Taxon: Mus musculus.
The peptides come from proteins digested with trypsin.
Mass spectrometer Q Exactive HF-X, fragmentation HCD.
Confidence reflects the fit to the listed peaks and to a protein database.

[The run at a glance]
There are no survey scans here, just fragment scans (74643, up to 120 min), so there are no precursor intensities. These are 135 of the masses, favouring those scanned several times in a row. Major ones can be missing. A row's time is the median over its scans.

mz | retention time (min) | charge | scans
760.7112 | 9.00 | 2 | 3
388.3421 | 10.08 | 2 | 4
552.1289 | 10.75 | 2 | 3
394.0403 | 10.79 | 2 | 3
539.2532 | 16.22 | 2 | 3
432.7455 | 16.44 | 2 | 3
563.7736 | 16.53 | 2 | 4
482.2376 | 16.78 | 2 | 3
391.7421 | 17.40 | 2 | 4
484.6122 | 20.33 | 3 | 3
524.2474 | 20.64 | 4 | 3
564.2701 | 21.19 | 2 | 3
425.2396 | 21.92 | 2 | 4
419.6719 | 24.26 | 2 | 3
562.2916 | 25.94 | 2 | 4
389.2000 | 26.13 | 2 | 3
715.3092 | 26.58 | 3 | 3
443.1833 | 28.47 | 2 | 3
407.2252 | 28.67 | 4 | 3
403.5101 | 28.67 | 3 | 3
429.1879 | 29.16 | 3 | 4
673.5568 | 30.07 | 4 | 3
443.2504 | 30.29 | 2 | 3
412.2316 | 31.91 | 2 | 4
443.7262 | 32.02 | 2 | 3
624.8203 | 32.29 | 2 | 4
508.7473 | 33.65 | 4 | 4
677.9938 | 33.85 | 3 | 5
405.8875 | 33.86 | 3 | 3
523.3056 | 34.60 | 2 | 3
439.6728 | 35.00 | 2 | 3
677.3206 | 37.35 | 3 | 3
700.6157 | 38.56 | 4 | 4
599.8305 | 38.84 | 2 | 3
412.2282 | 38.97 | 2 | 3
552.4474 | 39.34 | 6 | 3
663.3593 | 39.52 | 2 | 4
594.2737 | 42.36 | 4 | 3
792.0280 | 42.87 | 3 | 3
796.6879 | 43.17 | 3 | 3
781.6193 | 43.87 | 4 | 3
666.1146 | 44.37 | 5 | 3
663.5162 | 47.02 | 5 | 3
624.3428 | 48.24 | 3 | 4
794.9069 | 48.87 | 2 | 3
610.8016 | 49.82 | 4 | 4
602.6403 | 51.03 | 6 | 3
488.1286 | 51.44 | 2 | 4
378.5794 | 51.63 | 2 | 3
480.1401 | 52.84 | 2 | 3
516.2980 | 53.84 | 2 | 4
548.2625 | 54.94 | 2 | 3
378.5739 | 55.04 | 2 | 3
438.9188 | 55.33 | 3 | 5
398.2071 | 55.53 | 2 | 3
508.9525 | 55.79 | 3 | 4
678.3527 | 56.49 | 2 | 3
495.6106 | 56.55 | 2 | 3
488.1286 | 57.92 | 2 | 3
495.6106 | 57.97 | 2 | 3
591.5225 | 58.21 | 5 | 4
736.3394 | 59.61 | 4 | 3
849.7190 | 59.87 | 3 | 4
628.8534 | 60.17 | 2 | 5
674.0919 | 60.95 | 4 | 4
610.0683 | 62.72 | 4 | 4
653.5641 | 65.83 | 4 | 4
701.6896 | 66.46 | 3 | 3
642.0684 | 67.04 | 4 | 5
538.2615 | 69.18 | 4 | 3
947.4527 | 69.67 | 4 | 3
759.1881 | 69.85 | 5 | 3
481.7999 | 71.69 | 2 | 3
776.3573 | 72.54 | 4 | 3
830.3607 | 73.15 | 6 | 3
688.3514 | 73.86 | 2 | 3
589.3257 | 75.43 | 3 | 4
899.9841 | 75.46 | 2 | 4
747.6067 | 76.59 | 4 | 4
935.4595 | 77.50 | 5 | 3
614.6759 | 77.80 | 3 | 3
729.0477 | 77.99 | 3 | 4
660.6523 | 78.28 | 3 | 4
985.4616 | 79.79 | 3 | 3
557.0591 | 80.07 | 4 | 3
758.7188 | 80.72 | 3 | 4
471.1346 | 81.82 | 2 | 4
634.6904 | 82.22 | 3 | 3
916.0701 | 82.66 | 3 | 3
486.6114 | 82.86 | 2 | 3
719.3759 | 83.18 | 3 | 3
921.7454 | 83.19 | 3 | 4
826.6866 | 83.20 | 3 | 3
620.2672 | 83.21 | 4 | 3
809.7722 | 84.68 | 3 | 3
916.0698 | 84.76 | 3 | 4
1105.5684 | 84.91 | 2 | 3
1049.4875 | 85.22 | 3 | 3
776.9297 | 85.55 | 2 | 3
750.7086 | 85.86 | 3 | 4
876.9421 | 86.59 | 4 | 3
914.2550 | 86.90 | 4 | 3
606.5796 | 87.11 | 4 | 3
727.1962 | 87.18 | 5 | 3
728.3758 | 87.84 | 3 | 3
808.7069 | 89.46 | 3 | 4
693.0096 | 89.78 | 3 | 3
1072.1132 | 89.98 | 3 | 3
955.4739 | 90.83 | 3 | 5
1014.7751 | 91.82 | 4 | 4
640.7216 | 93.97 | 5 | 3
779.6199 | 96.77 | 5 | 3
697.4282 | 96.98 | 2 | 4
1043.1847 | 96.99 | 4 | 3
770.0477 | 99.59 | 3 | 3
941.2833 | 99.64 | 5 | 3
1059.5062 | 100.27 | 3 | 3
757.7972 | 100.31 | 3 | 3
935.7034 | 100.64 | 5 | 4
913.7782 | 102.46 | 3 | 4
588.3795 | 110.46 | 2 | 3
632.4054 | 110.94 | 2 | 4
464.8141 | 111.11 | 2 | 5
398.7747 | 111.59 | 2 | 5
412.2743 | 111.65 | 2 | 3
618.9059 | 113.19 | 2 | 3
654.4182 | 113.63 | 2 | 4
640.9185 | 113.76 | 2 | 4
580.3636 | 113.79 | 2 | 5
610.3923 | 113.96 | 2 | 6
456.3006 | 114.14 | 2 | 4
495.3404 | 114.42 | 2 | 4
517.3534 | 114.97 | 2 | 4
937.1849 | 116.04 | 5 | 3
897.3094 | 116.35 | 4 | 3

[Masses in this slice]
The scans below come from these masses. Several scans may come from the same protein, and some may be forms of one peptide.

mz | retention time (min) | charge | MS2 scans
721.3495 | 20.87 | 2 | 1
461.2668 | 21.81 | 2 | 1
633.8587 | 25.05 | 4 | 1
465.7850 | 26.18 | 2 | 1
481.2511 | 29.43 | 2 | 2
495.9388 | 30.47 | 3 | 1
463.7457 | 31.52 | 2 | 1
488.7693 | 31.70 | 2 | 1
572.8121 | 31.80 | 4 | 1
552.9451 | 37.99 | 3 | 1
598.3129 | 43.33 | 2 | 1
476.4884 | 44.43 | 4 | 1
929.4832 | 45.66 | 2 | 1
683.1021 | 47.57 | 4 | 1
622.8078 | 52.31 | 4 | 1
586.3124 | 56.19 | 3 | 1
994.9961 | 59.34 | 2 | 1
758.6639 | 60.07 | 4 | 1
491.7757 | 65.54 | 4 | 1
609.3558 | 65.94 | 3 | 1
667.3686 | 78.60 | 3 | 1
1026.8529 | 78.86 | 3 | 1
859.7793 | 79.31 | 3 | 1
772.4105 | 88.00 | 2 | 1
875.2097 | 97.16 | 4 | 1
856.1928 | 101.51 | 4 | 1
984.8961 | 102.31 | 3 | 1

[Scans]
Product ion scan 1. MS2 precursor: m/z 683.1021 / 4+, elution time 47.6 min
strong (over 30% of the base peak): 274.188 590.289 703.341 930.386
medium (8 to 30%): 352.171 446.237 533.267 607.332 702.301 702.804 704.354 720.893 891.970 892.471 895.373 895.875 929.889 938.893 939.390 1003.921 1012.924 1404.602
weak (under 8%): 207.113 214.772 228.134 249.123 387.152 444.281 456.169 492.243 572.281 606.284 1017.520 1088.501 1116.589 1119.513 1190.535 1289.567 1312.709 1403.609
Best match: IKEIRESTGAQVQVAGDMLPNSTER, 0.90
Source protein: Poly(rC)-binding protein 1 (Pcbp1, P60335) (or a close relative)
Fragment assignments: y6 = 703.34 | b13++ = 720.89 | b17++ iso1 = 892.47 | b11++ = 607.33 | y6++ = 352.17 | b17++ = 891.97 | y10 = 1119.51 | y5 = 606.28 | y11 = 1190.54 | VAG internal = 228.13 | y4 = 492.24 | b12 = 1312.71

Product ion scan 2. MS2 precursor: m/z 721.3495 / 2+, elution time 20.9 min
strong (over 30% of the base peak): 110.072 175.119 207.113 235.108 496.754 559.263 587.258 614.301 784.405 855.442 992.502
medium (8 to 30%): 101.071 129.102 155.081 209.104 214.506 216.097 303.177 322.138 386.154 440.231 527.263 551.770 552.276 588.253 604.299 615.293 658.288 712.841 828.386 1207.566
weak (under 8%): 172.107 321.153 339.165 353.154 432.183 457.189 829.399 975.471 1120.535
Best match: SFSQHAGLSSHQR, 0.99
Source protein: Zinc finger and SCAN domain-containing protein 21 (Zscan21, Q07231)
Fragment assignments: y8 = 855.44 | y7 = 784.41 | y9 = 992.50 | a2 = 207.11 | imm H = 110.07 | b2 = 235.11 | y9++ = 496.75 | y5 = 614.30 | y1 = 175.12 | a5 = 559.26 | b5 = 587.26 | precursor-NH3++ = 712.84 | y11++ = 604.30 | b6 = 658.29 | HA internal = 209.10 | y10-NH3++ = 552.28 | y2 = 303.18 | y4 = 527.26 | b3 = 322.14 | imm Q = 101.07 | y3 = 440.23 | SQ internal = 216.10 | y10-H2O++ = 551.77 | b4-H2O = 432.18 | SQH internal = 353.15 | y9-NH3 = 975.47

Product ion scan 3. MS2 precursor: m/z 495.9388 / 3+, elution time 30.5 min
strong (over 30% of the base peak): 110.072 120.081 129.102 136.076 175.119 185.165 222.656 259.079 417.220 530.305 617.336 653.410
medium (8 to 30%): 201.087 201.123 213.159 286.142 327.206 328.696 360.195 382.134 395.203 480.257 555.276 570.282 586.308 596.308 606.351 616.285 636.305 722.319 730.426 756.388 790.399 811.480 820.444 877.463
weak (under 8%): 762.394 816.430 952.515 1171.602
Best match: VSKPESQLSLGGQR, 0.99
Source protein: E3 ubiquitin-protein ligase TRAIP (Traip, Q8VIG6)
Fragment assignments: y4 = 417.22 | y1 = 175.12 | y6 = 617.34 | y5 = 530.31 | b7 = 756.39 | y7 = 730.43 | PESQL internal = 555.28 | y11++ = 586.31 | y3 = 360.20 | y11 = 1171.60

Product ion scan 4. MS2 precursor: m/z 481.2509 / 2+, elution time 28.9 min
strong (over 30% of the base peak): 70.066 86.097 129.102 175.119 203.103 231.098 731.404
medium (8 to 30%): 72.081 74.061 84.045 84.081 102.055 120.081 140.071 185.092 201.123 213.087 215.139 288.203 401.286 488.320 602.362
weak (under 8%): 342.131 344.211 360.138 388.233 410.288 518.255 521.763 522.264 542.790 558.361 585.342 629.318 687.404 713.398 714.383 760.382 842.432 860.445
Best match: TEENSLIR, 0.99
Source protein: Kinetochore protein Nuf2 (Nuf2, Q99P69)
Fragment assignments: a2 = 203.10 | y6 = 731.40 | imm L/I = 86.10 | b2 = 231.10 | y1 = 175.12 | y5 = 602.36 | a1 = 74.06 | imm E = 102.06 | imm E-H2O = 84.05 | y2 = 288.20 | y4 = 488.32 | b2-H2O = 213.09 | y3 = 401.29 | SL internal = 201.12 | y6-H2O = 713.40 | y7 = 860.45 | y6-NH3 = 714.38 | y7-H2O = 842.43 | b3 = 360.14 | b3-H2O = 342.13

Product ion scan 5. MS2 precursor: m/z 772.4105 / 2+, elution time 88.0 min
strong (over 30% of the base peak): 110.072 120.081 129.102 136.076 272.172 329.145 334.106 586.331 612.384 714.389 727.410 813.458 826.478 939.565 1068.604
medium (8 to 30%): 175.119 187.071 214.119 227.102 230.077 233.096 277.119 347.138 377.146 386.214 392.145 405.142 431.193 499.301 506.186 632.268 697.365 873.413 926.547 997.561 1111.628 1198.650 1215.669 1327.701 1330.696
Best match: VNDFEIVDILNPR, 0.99
Source protein: Kinetochore protein Nuf2 (Nuf2, Q99P69)
Fragment assignments: y7 = 826.48 | imm F = 120.08 | y6 = 727.41 | b3 = 329.15 | y8 = 939.57 | y9 = 1068.60 | y5 = 612.38 | y2 = 272.17 | b2 = 214.12 | y3 = 386.21 | y1 = 175.12 | y4 = 499.30 | y11 = 1330.70 | ND internal = 230.08 | NDFE internal = 506.19 | FE internal = 277.12 | NDF internal = 377.15 | y10 = 1215.67 | y10-NH3 = 1198.65 | DFE internal = 392.15

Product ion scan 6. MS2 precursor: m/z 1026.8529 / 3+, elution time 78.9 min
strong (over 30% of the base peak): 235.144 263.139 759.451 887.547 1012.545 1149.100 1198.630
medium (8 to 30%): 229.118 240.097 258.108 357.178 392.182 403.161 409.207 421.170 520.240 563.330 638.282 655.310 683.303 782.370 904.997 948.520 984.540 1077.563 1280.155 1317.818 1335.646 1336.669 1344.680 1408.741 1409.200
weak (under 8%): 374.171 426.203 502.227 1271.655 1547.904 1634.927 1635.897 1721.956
Best match: YVEQYVGSEGASSSSTEGFLLKPVFLQR, 0.99
Source protein: Paired amphipathic helix protein Sin3b (Sin3b, Q62141)
Fragment assignments: y22++ = 1149.10 | y6 = 759.45 | y23++ = 1198.63 | a2 = 235.14 | y19++ = 1012.55 | b2 = 263.14 | y7 = 887.55 | b4 = 520.24 | y24++ = 1280.16 | b5 = 683.30 | EQ internal = 258.11 | y11 = 1317.82 | y17++ = 948.52 | EQY-H2O internal = 403.16 | b3 = 392.18 | EQ-H2O internal = 240.10 | EQY internal = 421.17 | a5 = 655.31 | VE internal = 229.12 | VEQ internal = 357.18 | y4 = 563.33 | b6 = 782.37 | y16++ = 905.00 | y24-NH3++ = 1271.66 | b4-H2O = 502.23 | y14 = 1634.93 | y15 = 1721.96 | y13 = 1547.90 | b3-H2O = 374.17

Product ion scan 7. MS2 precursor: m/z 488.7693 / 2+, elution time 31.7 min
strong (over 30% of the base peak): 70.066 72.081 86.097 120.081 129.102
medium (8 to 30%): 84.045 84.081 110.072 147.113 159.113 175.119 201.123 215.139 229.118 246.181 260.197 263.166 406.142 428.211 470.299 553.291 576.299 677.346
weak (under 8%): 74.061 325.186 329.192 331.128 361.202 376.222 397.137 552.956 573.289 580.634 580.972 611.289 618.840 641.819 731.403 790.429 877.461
Best match: VSITGSADVK, 0.99
Source protein: Methylcytosine dioxygenase TET1 (Tet1, Q3URK3)
Fragment assignments: imm L/I = 86.10 | imm V = 72.08 | y1-H2O = 129.10 | y7 = 677.35 | y1 = 147.11 | imm K-NH3 = 84.08 | a2 = 159.11 | y2 = 246.18 | y6 = 576.30 | IT internal = 215.14 | SI internal = 201.12 | y9 = 877.46 | y8 = 790.43 | imm T = 74.06

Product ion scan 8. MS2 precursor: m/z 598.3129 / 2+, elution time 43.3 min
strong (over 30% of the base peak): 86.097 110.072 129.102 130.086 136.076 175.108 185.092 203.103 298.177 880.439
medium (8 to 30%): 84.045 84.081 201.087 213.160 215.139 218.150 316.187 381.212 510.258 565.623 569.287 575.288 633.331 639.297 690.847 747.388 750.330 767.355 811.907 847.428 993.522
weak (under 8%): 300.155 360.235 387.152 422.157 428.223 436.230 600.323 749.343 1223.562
Best match: TTLLQEEYAK, 0.99
Source protein: Kinetochore protein Nuf2 (Nuf2, Q99P69)
Fragment assignments: imm L/I = 86.10 | y1-H2O = 129.10 | y1-NH3 = 130.09 | y7 = 880.44 | b3-H2O = 298.18 | b2-H2O = 185.09 | imm Y = 136.08 | a2 = 175.11 | b2 = 203.10 | y6 = 767.36 | imm K-NH3 = 84.08 | y8 = 993.52 | y5 = 639.30 | imm E-H2O = 84.05 | y3 = 381.21 | y6-NH3 = 750.33 | TL internal = 215.14 | y4 = 510.26 | y2 = 218.15 | b3 = 316.19 | y6-H2O = 749.34 | QEE internal = 387.15 | EEY internal = 422.16

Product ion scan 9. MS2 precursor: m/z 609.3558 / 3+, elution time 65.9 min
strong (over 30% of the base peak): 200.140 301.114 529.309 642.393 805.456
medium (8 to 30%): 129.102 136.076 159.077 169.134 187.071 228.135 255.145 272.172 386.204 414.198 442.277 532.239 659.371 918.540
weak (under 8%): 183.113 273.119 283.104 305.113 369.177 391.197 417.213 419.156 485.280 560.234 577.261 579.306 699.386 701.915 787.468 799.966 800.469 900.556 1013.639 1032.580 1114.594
Best match: NIPVFNQILKPVTQSK, 0.90
Source protein: Methylcytosine dioxygenase TET1 (Tet1, Q3URK3)
Fragment assignments: a2 = 200.14 | y1-H2O = 129.10 | b2 = 228.14 | y6 = 659.37 | y14++ iso1 = 800.47 | y14++ = 799.97 | y7 = 787.47 | y12++ = 701.92 | y8 = 900.56 | y9 = 1013.64
Likely also present: DANLYISGLPR (2+, m/z 609.83): b2 = 187.07 | y2 = 272.17 | b3 = 301.11 | b4 = 414.20 | y4 = 442.28 | y5 = 529.31 | b5 = 577.26 | y6 = 642.39 | y7 = 805.46 | y8 = 918.54 | y9 = 1032.58

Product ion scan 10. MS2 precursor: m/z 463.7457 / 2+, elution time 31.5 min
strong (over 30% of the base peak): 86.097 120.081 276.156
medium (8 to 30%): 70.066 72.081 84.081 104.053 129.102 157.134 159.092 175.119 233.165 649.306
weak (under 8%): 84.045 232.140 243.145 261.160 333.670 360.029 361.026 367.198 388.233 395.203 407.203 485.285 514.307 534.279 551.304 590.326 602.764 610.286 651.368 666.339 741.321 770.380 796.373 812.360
Best match: LFDYRGR, 0.90
Source protein: RNA-binding protein Raly (Raly, Q64012)
Fragment assignments: imm L/I = 86.10 | y4++ = 276.16 | imm F = 120.08 | a2 = 233.17 | y1 = 175.12 | y5-NH3 = 649.31 | y6-NH3 = 796.37 | y6++ = 407.20 | y4-NH3 = 534.28 | y5++ = 333.67 | y2 = 232.14 | b2 = 261.16 | y5 = 666.34 | y4 = 551.30
Likely also present: IAMDQYGK (2+, m/z 463.23): y3 = 367.20 | y5 = 610.29 | y6 = 741.32 | y7 = 812.36

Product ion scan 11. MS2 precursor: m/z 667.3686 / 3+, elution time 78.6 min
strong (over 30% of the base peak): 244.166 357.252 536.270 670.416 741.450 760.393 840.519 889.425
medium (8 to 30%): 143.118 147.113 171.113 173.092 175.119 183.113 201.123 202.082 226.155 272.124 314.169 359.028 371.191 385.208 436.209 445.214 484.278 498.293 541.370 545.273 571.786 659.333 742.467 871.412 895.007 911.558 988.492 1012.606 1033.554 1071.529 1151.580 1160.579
Best match: SNTKDITEVTAVAEAILPK, 0.99
Source protein: E1A-binding protein p400 (Ep400, Q8CHI8)
Fragment assignments: y2 = 244.17 | y7 = 741.45 | b8 = 889.43 | y8 = 840.52 | b10-H2O++ = 536.27 | y3 = 357.25 | y6 = 670.42 | b7 = 760.39 | y1 = 147.11 | y9 = 911.56 | b11-H2O++ = 571.79 | AEAI internal = 385.21 | b9 = 988.49 | y10 = 1012.61 | b10++ = 545.27 | TA internal = 173.09 | VT internal = 201.12 | y5 = 541.37 | AV internal = 171.11 | AV-CO internal = 143.12 | AEA internal = 272.12 | b6 = 659.33 | VT-H2O internal = 183.11 | b8-H2O = 871.41 | y2-H2O = 226.16 | b2 = 202.08 | b11 = 1160.58 | b8-H2O++ = 436.21 | y10-NH3++ = 498.29 | b8++ = 445.21 | EAI internal = 314.17 | AVAE internal = 371.19 | b10-H2O = 1071.53

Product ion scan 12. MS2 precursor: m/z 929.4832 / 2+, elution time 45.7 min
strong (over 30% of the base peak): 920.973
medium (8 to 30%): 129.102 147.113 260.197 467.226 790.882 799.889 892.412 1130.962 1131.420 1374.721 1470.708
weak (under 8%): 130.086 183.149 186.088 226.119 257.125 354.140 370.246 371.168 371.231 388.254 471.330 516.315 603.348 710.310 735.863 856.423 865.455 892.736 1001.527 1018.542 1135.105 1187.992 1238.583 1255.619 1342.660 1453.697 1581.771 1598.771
Best match: QGANINEIRQMSGAQIK, 0.99
Source protein: Poly(rC)-binding protein 1 (Pcbp1, P60335)
Fragment assignments: precursor-NH3++ = 920.97 | y1-H2O = 129.10 | y2 = 260.20 | y1 = 147.11 | b5-NH3 = 467.23 | b14 = 1470.71 | b15-H2O++ = 790.88 | b15++ = 799.89 | y12 = 1374.72 | b3 = 257.13 | b4-NH3 = 354.14 | b15 = 1598.77 | y1-NH3 = 130.09 | y6 = 603.35 | b14++ = 735.86 | y9 = 1018.54 | y5 = 516.32 | y9-NH3 = 1001.53 | b7-NH3 = 710.31 | y3 = 388.25 | b2 = 186.09 | b16++ = 856.42 | y3-NH3 = 371.23 | b11 = 1255.62 | y16++ = 865.46 | b4 = 371.17 | b14-NH3 = 1453.70 | b12 = 1342.66 | y3-H2O = 370.25 | b11-NH3 = 1238.58

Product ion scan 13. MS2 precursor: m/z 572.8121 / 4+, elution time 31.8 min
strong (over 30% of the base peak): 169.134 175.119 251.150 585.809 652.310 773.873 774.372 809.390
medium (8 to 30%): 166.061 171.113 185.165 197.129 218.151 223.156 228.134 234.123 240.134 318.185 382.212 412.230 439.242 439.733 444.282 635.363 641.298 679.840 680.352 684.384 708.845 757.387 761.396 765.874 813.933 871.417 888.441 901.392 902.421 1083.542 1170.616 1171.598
Best match: LHTAELEKPVPGKQDNSPSLK, 0.60
Source protein: Mismatch repair endonuclease PMS2 (Pms2, P54279), if the peptide is right
Fragment assignments: y11++ = 585.81 | b2 = 251.15 | y11 = 1170.62 | a2 = 223.16 | b15-NH3++ = 813.93 | y4 = 444.28 | y8 = 888.44 | y8-NH3 = 871.42

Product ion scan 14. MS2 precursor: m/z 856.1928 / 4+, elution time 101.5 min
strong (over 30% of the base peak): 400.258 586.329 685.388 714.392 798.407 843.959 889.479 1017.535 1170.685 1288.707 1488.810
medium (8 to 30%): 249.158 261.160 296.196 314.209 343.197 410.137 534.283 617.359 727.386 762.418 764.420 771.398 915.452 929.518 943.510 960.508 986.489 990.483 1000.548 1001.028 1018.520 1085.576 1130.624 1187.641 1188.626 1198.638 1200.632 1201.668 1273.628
Best match: GMPPYGQLAASSLLSQQYAASLGLGAGFPSTPVGK, 0.90
Source protein: Protein LSM14 homolog B (Lsm14b, Q8CGC4)
Fragment assignments: y7 = 685.39 | y11 = 1017.54 | y9 = 889.48 | y4 = 400.26 | y12 = 1130.62 | y21++ = 1018.52 | y13 = 1187.64 | b9 = 915.45 | b10 = 986.49 | y7++ = 343.20 | y10 = 960.51 | SLL-H2O internal = 296.20 | SLL internal = 314.21 | b13 = 1273.63

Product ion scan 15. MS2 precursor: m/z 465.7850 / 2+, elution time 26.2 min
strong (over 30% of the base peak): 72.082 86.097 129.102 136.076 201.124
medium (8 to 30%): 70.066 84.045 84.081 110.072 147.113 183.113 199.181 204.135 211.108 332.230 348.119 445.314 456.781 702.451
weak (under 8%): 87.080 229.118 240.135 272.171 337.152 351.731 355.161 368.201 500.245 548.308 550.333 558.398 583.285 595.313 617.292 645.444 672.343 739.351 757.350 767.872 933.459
Best match: EVGSIIGKK, 0.99
Source protein: Poly(rC)-binding protein 1 (Pcbp1, P60335) (or a close relative)
Fragment assignments: imm L/I = 86.10 | a2 = 201.12 | y1-H2O = 129.10 | imm V = 72.08 | y7 = 702.45 | y1 = 147.11 | precursor-H2O++ = 456.78 | y3 = 332.23 | imm K-NH3 = 84.08 | y4 = 445.31 | b2-H2O = 211.11 | imm E-H2O = 84.05 | y7++ = 351.73 | b4-H2O = 355.16 | b2 = 229.12 | y5 = 558.40

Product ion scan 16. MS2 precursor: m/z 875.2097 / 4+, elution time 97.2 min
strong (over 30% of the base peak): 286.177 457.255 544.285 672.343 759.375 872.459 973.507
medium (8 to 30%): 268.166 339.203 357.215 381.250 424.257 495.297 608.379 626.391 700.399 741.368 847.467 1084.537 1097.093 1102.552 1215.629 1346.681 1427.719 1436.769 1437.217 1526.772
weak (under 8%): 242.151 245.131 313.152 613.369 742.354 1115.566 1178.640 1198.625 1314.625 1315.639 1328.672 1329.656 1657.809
Best match: no peptide assigned

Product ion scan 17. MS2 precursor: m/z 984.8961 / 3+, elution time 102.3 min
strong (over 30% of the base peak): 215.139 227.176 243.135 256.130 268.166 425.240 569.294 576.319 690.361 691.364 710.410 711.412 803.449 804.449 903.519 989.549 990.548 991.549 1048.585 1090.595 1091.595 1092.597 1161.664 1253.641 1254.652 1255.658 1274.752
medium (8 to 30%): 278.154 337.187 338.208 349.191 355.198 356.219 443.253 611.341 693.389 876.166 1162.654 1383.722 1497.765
Best match: LITPQTLNLTAVNEAVLIENLEIFRK, 0.60
Source protein: Mismatch repair endonuclease PMS2 (Pms2, P54279), if the peptide is right
Fragment assignments: y8 = 1048.59 | y10 = 1274.75 | b2 = 227.18 | y9 = 1161.66

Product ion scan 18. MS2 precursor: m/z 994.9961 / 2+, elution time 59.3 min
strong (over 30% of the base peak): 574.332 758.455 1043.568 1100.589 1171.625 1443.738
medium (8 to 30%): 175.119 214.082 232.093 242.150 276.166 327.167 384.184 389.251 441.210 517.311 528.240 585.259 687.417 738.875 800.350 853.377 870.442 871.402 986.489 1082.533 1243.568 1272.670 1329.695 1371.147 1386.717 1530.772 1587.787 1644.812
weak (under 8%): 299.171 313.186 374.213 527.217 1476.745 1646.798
Best match: SGSLGGSGGGTAGPGMALGGALTR, 0.99
Source protein: MPN domain-containing protein (Mpnd, Q3TV65)
Fragment assignments: y12 = 1100.59 | y11 = 1043.57 | y6 = 574.33 | y13 = 1171.63 | y17 = 1443.74 | y8 = 758.46 | y20 = 1644.81 | y7 = 687.42 | y1 = 175.12 | b3 = 232.09 | y16 = 1386.72 | y15 = 1329.70 | y14 = 1272.67 | y18 = 1530.77 | y19 = 1587.79 | y2 = 276.17 | ALG internal = 242.15 | y5 = 517.31 | y21-H2O++ = 870.44 | y3 = 389.25 | b7-H2O = 528.24 | b6-H2O = 441.21 | b11-H2O = 800.35 | b4-H2O = 327.17 | b5-H2O = 384.18 | precursor-NH3++ = 986.49 | b8-H2O = 585.26 | b3-H2O = 214.08 | ALGG internal = 299.17

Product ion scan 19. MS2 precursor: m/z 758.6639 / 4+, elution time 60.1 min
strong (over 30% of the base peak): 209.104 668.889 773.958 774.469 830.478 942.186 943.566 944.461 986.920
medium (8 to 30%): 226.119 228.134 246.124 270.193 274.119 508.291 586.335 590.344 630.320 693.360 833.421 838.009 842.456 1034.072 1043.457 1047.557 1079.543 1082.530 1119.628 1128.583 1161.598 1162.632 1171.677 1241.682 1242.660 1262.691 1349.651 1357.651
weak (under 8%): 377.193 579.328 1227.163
Best match: HASVLAESGINYDKPLPPIQVASLRAER, 0.90
Source protein: E1A-binding protein p400 (Ep400, Q8CHI8)
Fragment assignments: y14++ = 773.96 | y12++ = 668.89 | b2 = 209.10 | y15++ = 838.01 | y21++ = 1162.63 | y18++ = 1034.07 | b5 = 508.29 | b11 = 1079.54 | b24-NH3++ = 1242.66 | b13 = 1357.65 | y23++ = 1262.69 | b4-H2O = 377.19 | b6 = 579.33 | y22++ = 1227.16

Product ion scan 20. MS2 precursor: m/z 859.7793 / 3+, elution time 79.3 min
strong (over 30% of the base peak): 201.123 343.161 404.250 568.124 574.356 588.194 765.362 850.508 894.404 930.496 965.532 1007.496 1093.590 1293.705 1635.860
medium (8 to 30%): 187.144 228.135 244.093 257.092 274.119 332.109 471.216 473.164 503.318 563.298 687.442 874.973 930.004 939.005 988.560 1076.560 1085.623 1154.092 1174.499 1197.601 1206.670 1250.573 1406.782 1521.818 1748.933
Best match: LSSLLKESLNLEDQIESDSSELK, 0.90
Source protein: Kinetochore protein Nuf2 (Nuf2, Q99P69)
Fragment assignments: y8 = 894.40 | y9 = 1007.50 | y7 = 765.36 | b2 = 201.12 | y11 = 1250.57 | b10 = 1085.62 | ESD internal = 332.11 | y5 = 563.30

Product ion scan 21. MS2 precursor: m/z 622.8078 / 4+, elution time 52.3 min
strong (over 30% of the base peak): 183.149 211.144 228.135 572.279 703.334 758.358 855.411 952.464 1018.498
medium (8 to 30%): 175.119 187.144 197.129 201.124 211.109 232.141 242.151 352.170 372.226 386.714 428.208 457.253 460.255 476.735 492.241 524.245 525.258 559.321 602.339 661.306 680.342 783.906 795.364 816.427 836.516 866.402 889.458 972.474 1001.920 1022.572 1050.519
Compared with scan 1, this peptide measures about 241.18 Da lighter. Recurring here: that scan's y4, y6 and y6++.
Best match: EIRESTGAQVQVAGDMLPNSTER, 0.60
Source protein: Poly(rC)-binding protein 1 (Pcbp1, P60335) (or a close relative), if the peptide is right
Fragment assignments: y6 = 703.33 | y1 = 175.12 | y6++ = 352.17 | b9 = 972.47 | y7 = 816.43 | y4 = 492.24

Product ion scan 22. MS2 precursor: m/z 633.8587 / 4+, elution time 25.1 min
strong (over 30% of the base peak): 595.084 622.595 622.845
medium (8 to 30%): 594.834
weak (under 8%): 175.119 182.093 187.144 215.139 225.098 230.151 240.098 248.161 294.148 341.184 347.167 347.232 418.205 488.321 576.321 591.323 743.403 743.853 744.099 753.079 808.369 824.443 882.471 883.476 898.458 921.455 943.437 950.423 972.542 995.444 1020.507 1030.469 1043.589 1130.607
Best match: no reliable match
Seems to contain ions of: HSAGGGNVQIVTK (2+, m/z 634.34): b2 = 225.10 | y2 = 248.16 | y3 = 347.23 | b9 = 808.37 | b10 = 921.46 | y10 = 972.54 | y11 = 1043.59

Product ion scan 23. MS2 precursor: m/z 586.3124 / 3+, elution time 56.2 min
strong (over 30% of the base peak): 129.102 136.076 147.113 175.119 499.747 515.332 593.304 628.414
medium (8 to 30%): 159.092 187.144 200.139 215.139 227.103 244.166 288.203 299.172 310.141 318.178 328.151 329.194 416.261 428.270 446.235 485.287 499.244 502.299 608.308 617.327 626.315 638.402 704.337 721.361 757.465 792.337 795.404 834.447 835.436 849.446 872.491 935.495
Best match: VAQPETPVTLQFQGNK, 0.99
Source protein: E1A-binding protein p400 (Ep400, Q8CHI8)
Fragment assignments: y1-H2O = 129.10 | y5 = 593.30 | y1 = 147.11 | y6 = 721.36 | b6 = 626.32 | y8 = 935.50 | PET internal = 328.15 | y6-NH3 = 704.34 | b3 = 299.17 | y3 = 318.18 | b6-H2O = 608.31 | y7 = 834.45 | PET-H2O internal = 310.14 | y4 = 446.24

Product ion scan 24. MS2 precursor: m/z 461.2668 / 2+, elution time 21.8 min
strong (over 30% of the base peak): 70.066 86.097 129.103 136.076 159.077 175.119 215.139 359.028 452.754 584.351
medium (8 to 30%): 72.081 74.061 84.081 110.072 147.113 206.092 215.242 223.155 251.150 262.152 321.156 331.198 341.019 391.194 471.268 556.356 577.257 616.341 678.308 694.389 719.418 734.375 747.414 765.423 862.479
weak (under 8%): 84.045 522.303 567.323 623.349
Best match: RAATAIYR, 0.99
Source protein: a variant or close relative of RNA-binding protein Raly (Raly, Q64012)
Fragment assignments: precursor-NH3++ = 452.75 | y1 = 175.12 | imm Y = 136.08 | imm L/I = 86.10 | b6 = 584.35 | y2-NH3 = 321.16 | y7 = 765.42 | b5 = 471.27 | b7 = 747.41 | a7 = 719.42 | imm T = 74.06 | a6 = 556.36 | y6 = 694.39 | b6-NH3 = 567.32 | y5 = 623.35 | y4 = 522.30

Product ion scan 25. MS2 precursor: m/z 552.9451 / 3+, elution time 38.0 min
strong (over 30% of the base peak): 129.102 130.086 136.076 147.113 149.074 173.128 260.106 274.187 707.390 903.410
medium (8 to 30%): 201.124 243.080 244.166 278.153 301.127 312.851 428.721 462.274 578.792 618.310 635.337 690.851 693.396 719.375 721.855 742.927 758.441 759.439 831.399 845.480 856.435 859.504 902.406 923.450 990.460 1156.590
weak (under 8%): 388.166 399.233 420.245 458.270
Best match: MQQLSNVHQEALMK, 0.99
Source protein: Kinetochore protein Nuf2 (Nuf2, Q99P69)
Fragment assignments: y1-H2O = 129.10 | y1 = 147.11 | y1-NH3 = 130.09 | b2 = 260.11 | y2 = 278.15 | y12-NH3++ = 690.85 | y7 = 856.44 | b2-NH3 = 243.08 | y10++ = 578.79 | y11++ = 635.34 | y6 = 719.38 | y7++ = 428.72 | y4 = 462.27 | b3 = 388.17

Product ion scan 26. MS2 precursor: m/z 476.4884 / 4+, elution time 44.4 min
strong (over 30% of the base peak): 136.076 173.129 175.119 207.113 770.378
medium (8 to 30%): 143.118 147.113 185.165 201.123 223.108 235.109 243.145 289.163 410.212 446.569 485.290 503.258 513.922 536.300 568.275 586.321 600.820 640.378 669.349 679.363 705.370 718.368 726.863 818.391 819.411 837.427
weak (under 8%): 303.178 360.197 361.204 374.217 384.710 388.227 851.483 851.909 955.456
Best match: SLYSDHELRALDEAQR, 0.99
Source protein: Large ribosomal subunit protein mL46 (Mrpl46, Q9EQI8)
Fragment assignments: a2 = 173.13 | imm Y = 136.08 | y1 = 175.12 | y13++ = 770.38 | y14+++ = 568.28 | y11++ = 669.35 | y10++ = 600.82 | y13+++ = 513.92 | y4 = 503.26 | y9++ = 536.30 | y12++ = 726.86 | b2 = 201.12 | y11+++ = 446.57 | y2 = 303.18 | y3 = 374.22 | y14++ = 851.91

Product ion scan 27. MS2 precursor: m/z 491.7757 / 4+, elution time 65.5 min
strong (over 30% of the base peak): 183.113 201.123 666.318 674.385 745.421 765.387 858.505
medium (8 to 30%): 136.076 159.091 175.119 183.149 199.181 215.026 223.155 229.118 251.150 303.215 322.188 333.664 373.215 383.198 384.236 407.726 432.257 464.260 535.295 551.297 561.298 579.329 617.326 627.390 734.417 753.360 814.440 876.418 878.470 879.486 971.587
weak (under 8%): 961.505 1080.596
Best match: EVPRAPEDVILALEERK, 0.95
Source protein: RNA N(6)-adenosine-methyltransferase METTL16 (Mettl16, Q9CQG2)
Fragment assignments: a2 = 201.12 | y6 = 745.42 | y7 = 858.51 | PRAPED internal = 666.32 | y5 = 674.39 | y4 = 561.30 | b2 = 229.12 | b4-H2O = 464.26 | y3 = 432.26 | b8-H2O = 876.42 | b5-H2O = 535.30 | PRAPE internal = 551.30 | y8 = 971.59 | y2 = 303.22 | y15+++ = 579.33 | y6++ = 373.22

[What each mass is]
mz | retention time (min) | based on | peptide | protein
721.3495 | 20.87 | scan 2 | SFSQHAGLSSHQR | Zscan21
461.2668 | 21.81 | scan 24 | RAATAIYR | a variant or close relative of Raly
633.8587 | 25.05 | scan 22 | no label | -
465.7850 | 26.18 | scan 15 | EVGSIIGKK | Pcbp1 (or a close relative)
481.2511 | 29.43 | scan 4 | TEENSLIR | Nuf2
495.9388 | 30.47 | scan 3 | VSKPESQLSLGGQR | Traip
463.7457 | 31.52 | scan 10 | LFDYRGR | Raly
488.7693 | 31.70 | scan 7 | VSITGSADVK | Tet1
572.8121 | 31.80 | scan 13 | LHTAELEKPVPGKQDNSPSLK (uncertain) | Pms2, if the peptide is right
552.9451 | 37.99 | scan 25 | MQQLSNVHQEALMK | Nuf2
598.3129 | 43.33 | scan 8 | TTLLQEEYAK | Nuf2
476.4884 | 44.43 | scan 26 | SLYSDHELRALDEAQR | Mrpl46
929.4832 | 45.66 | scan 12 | QGANINEIRQMSGAQIK | Pcbp1
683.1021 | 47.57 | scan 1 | IKEIRESTGAQVQVAGDMLPNSTER | Pcbp1 (or a close relative)
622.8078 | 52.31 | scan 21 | EIRESTGAQVQVAGDMLPNSTER (uncertain) | Pcbp1 (or a close relative), if the peptide is right
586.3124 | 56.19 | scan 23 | VAQPETPVTLQFQGNK | Ep400
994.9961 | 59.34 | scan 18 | SGSLGGSGGGTAGPGMALGGALTR | Mpnd
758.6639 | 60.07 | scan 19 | HASVLAESGINYDKPLPPIQVASLRAER | Ep400
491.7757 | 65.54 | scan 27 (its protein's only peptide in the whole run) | EVPRAPEDVILALEERK | Mettl16 (rests on one peptide)
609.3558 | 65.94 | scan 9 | NIPVFNQILKPVTQSK | Tet1
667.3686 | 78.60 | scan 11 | SNTKDITEVTAVAEAILPK | Ep400
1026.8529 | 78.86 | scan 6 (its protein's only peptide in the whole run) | YVEQYVGSEGASSSSTEGFLLKPVFLQR | Sin3b (rests on one peptide)
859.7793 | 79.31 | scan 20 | LSSLLKESLNLEDQIESDSSELK | Nuf2
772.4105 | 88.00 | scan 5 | VNDFEIVDILNPR | Nuf2
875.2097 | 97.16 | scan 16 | no label | -
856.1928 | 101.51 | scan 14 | GMPPYGQLAASSLLSQQYAASLGLGAGFPSTPVGK | Lsm14b
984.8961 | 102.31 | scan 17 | LITPQTLNLTAVNEAVLIENLEIFRK (uncertain) | Pms2, if the peptide is right

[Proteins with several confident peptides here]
- Scans 1, 12 and 15: 3 peptides of Poly(rC)-binding protein 1 (Pcbp1, P60335). These scans cover residues 24-32, 120-144 and 298-314 of its 356 residues. 2 of the peptides could also come from a close relative. Scan 21 may belong here too.
- Scans 4, 5, 8, 20 and 25: 5 peptides of Kinetochore protein Nuf2 (Nuf2, Q99P69). These scans cover residues 101-113, 152-165, 202-211, 310-332 and 336-343 of its 463 residues.
- Scans 7 and 9: 2 peptides of Methylcytosine dioxygenase TET1 (Tet1, Q3URK3). These scans cover residues 532-541 and 1164-1179 of its 2039 residues.
- Scans 10 and 24: 2 peptides of RNA-binding protein Raly (Raly, Q64012) or of its close relatives.
- Scans 11, 19 and 23: 3 peptides of E1A-binding protein p400 (Ep400, Q8CHI8). These scans cover residues 1051-1069, 1537-1552 and 2410-2437 of its 3072 residues.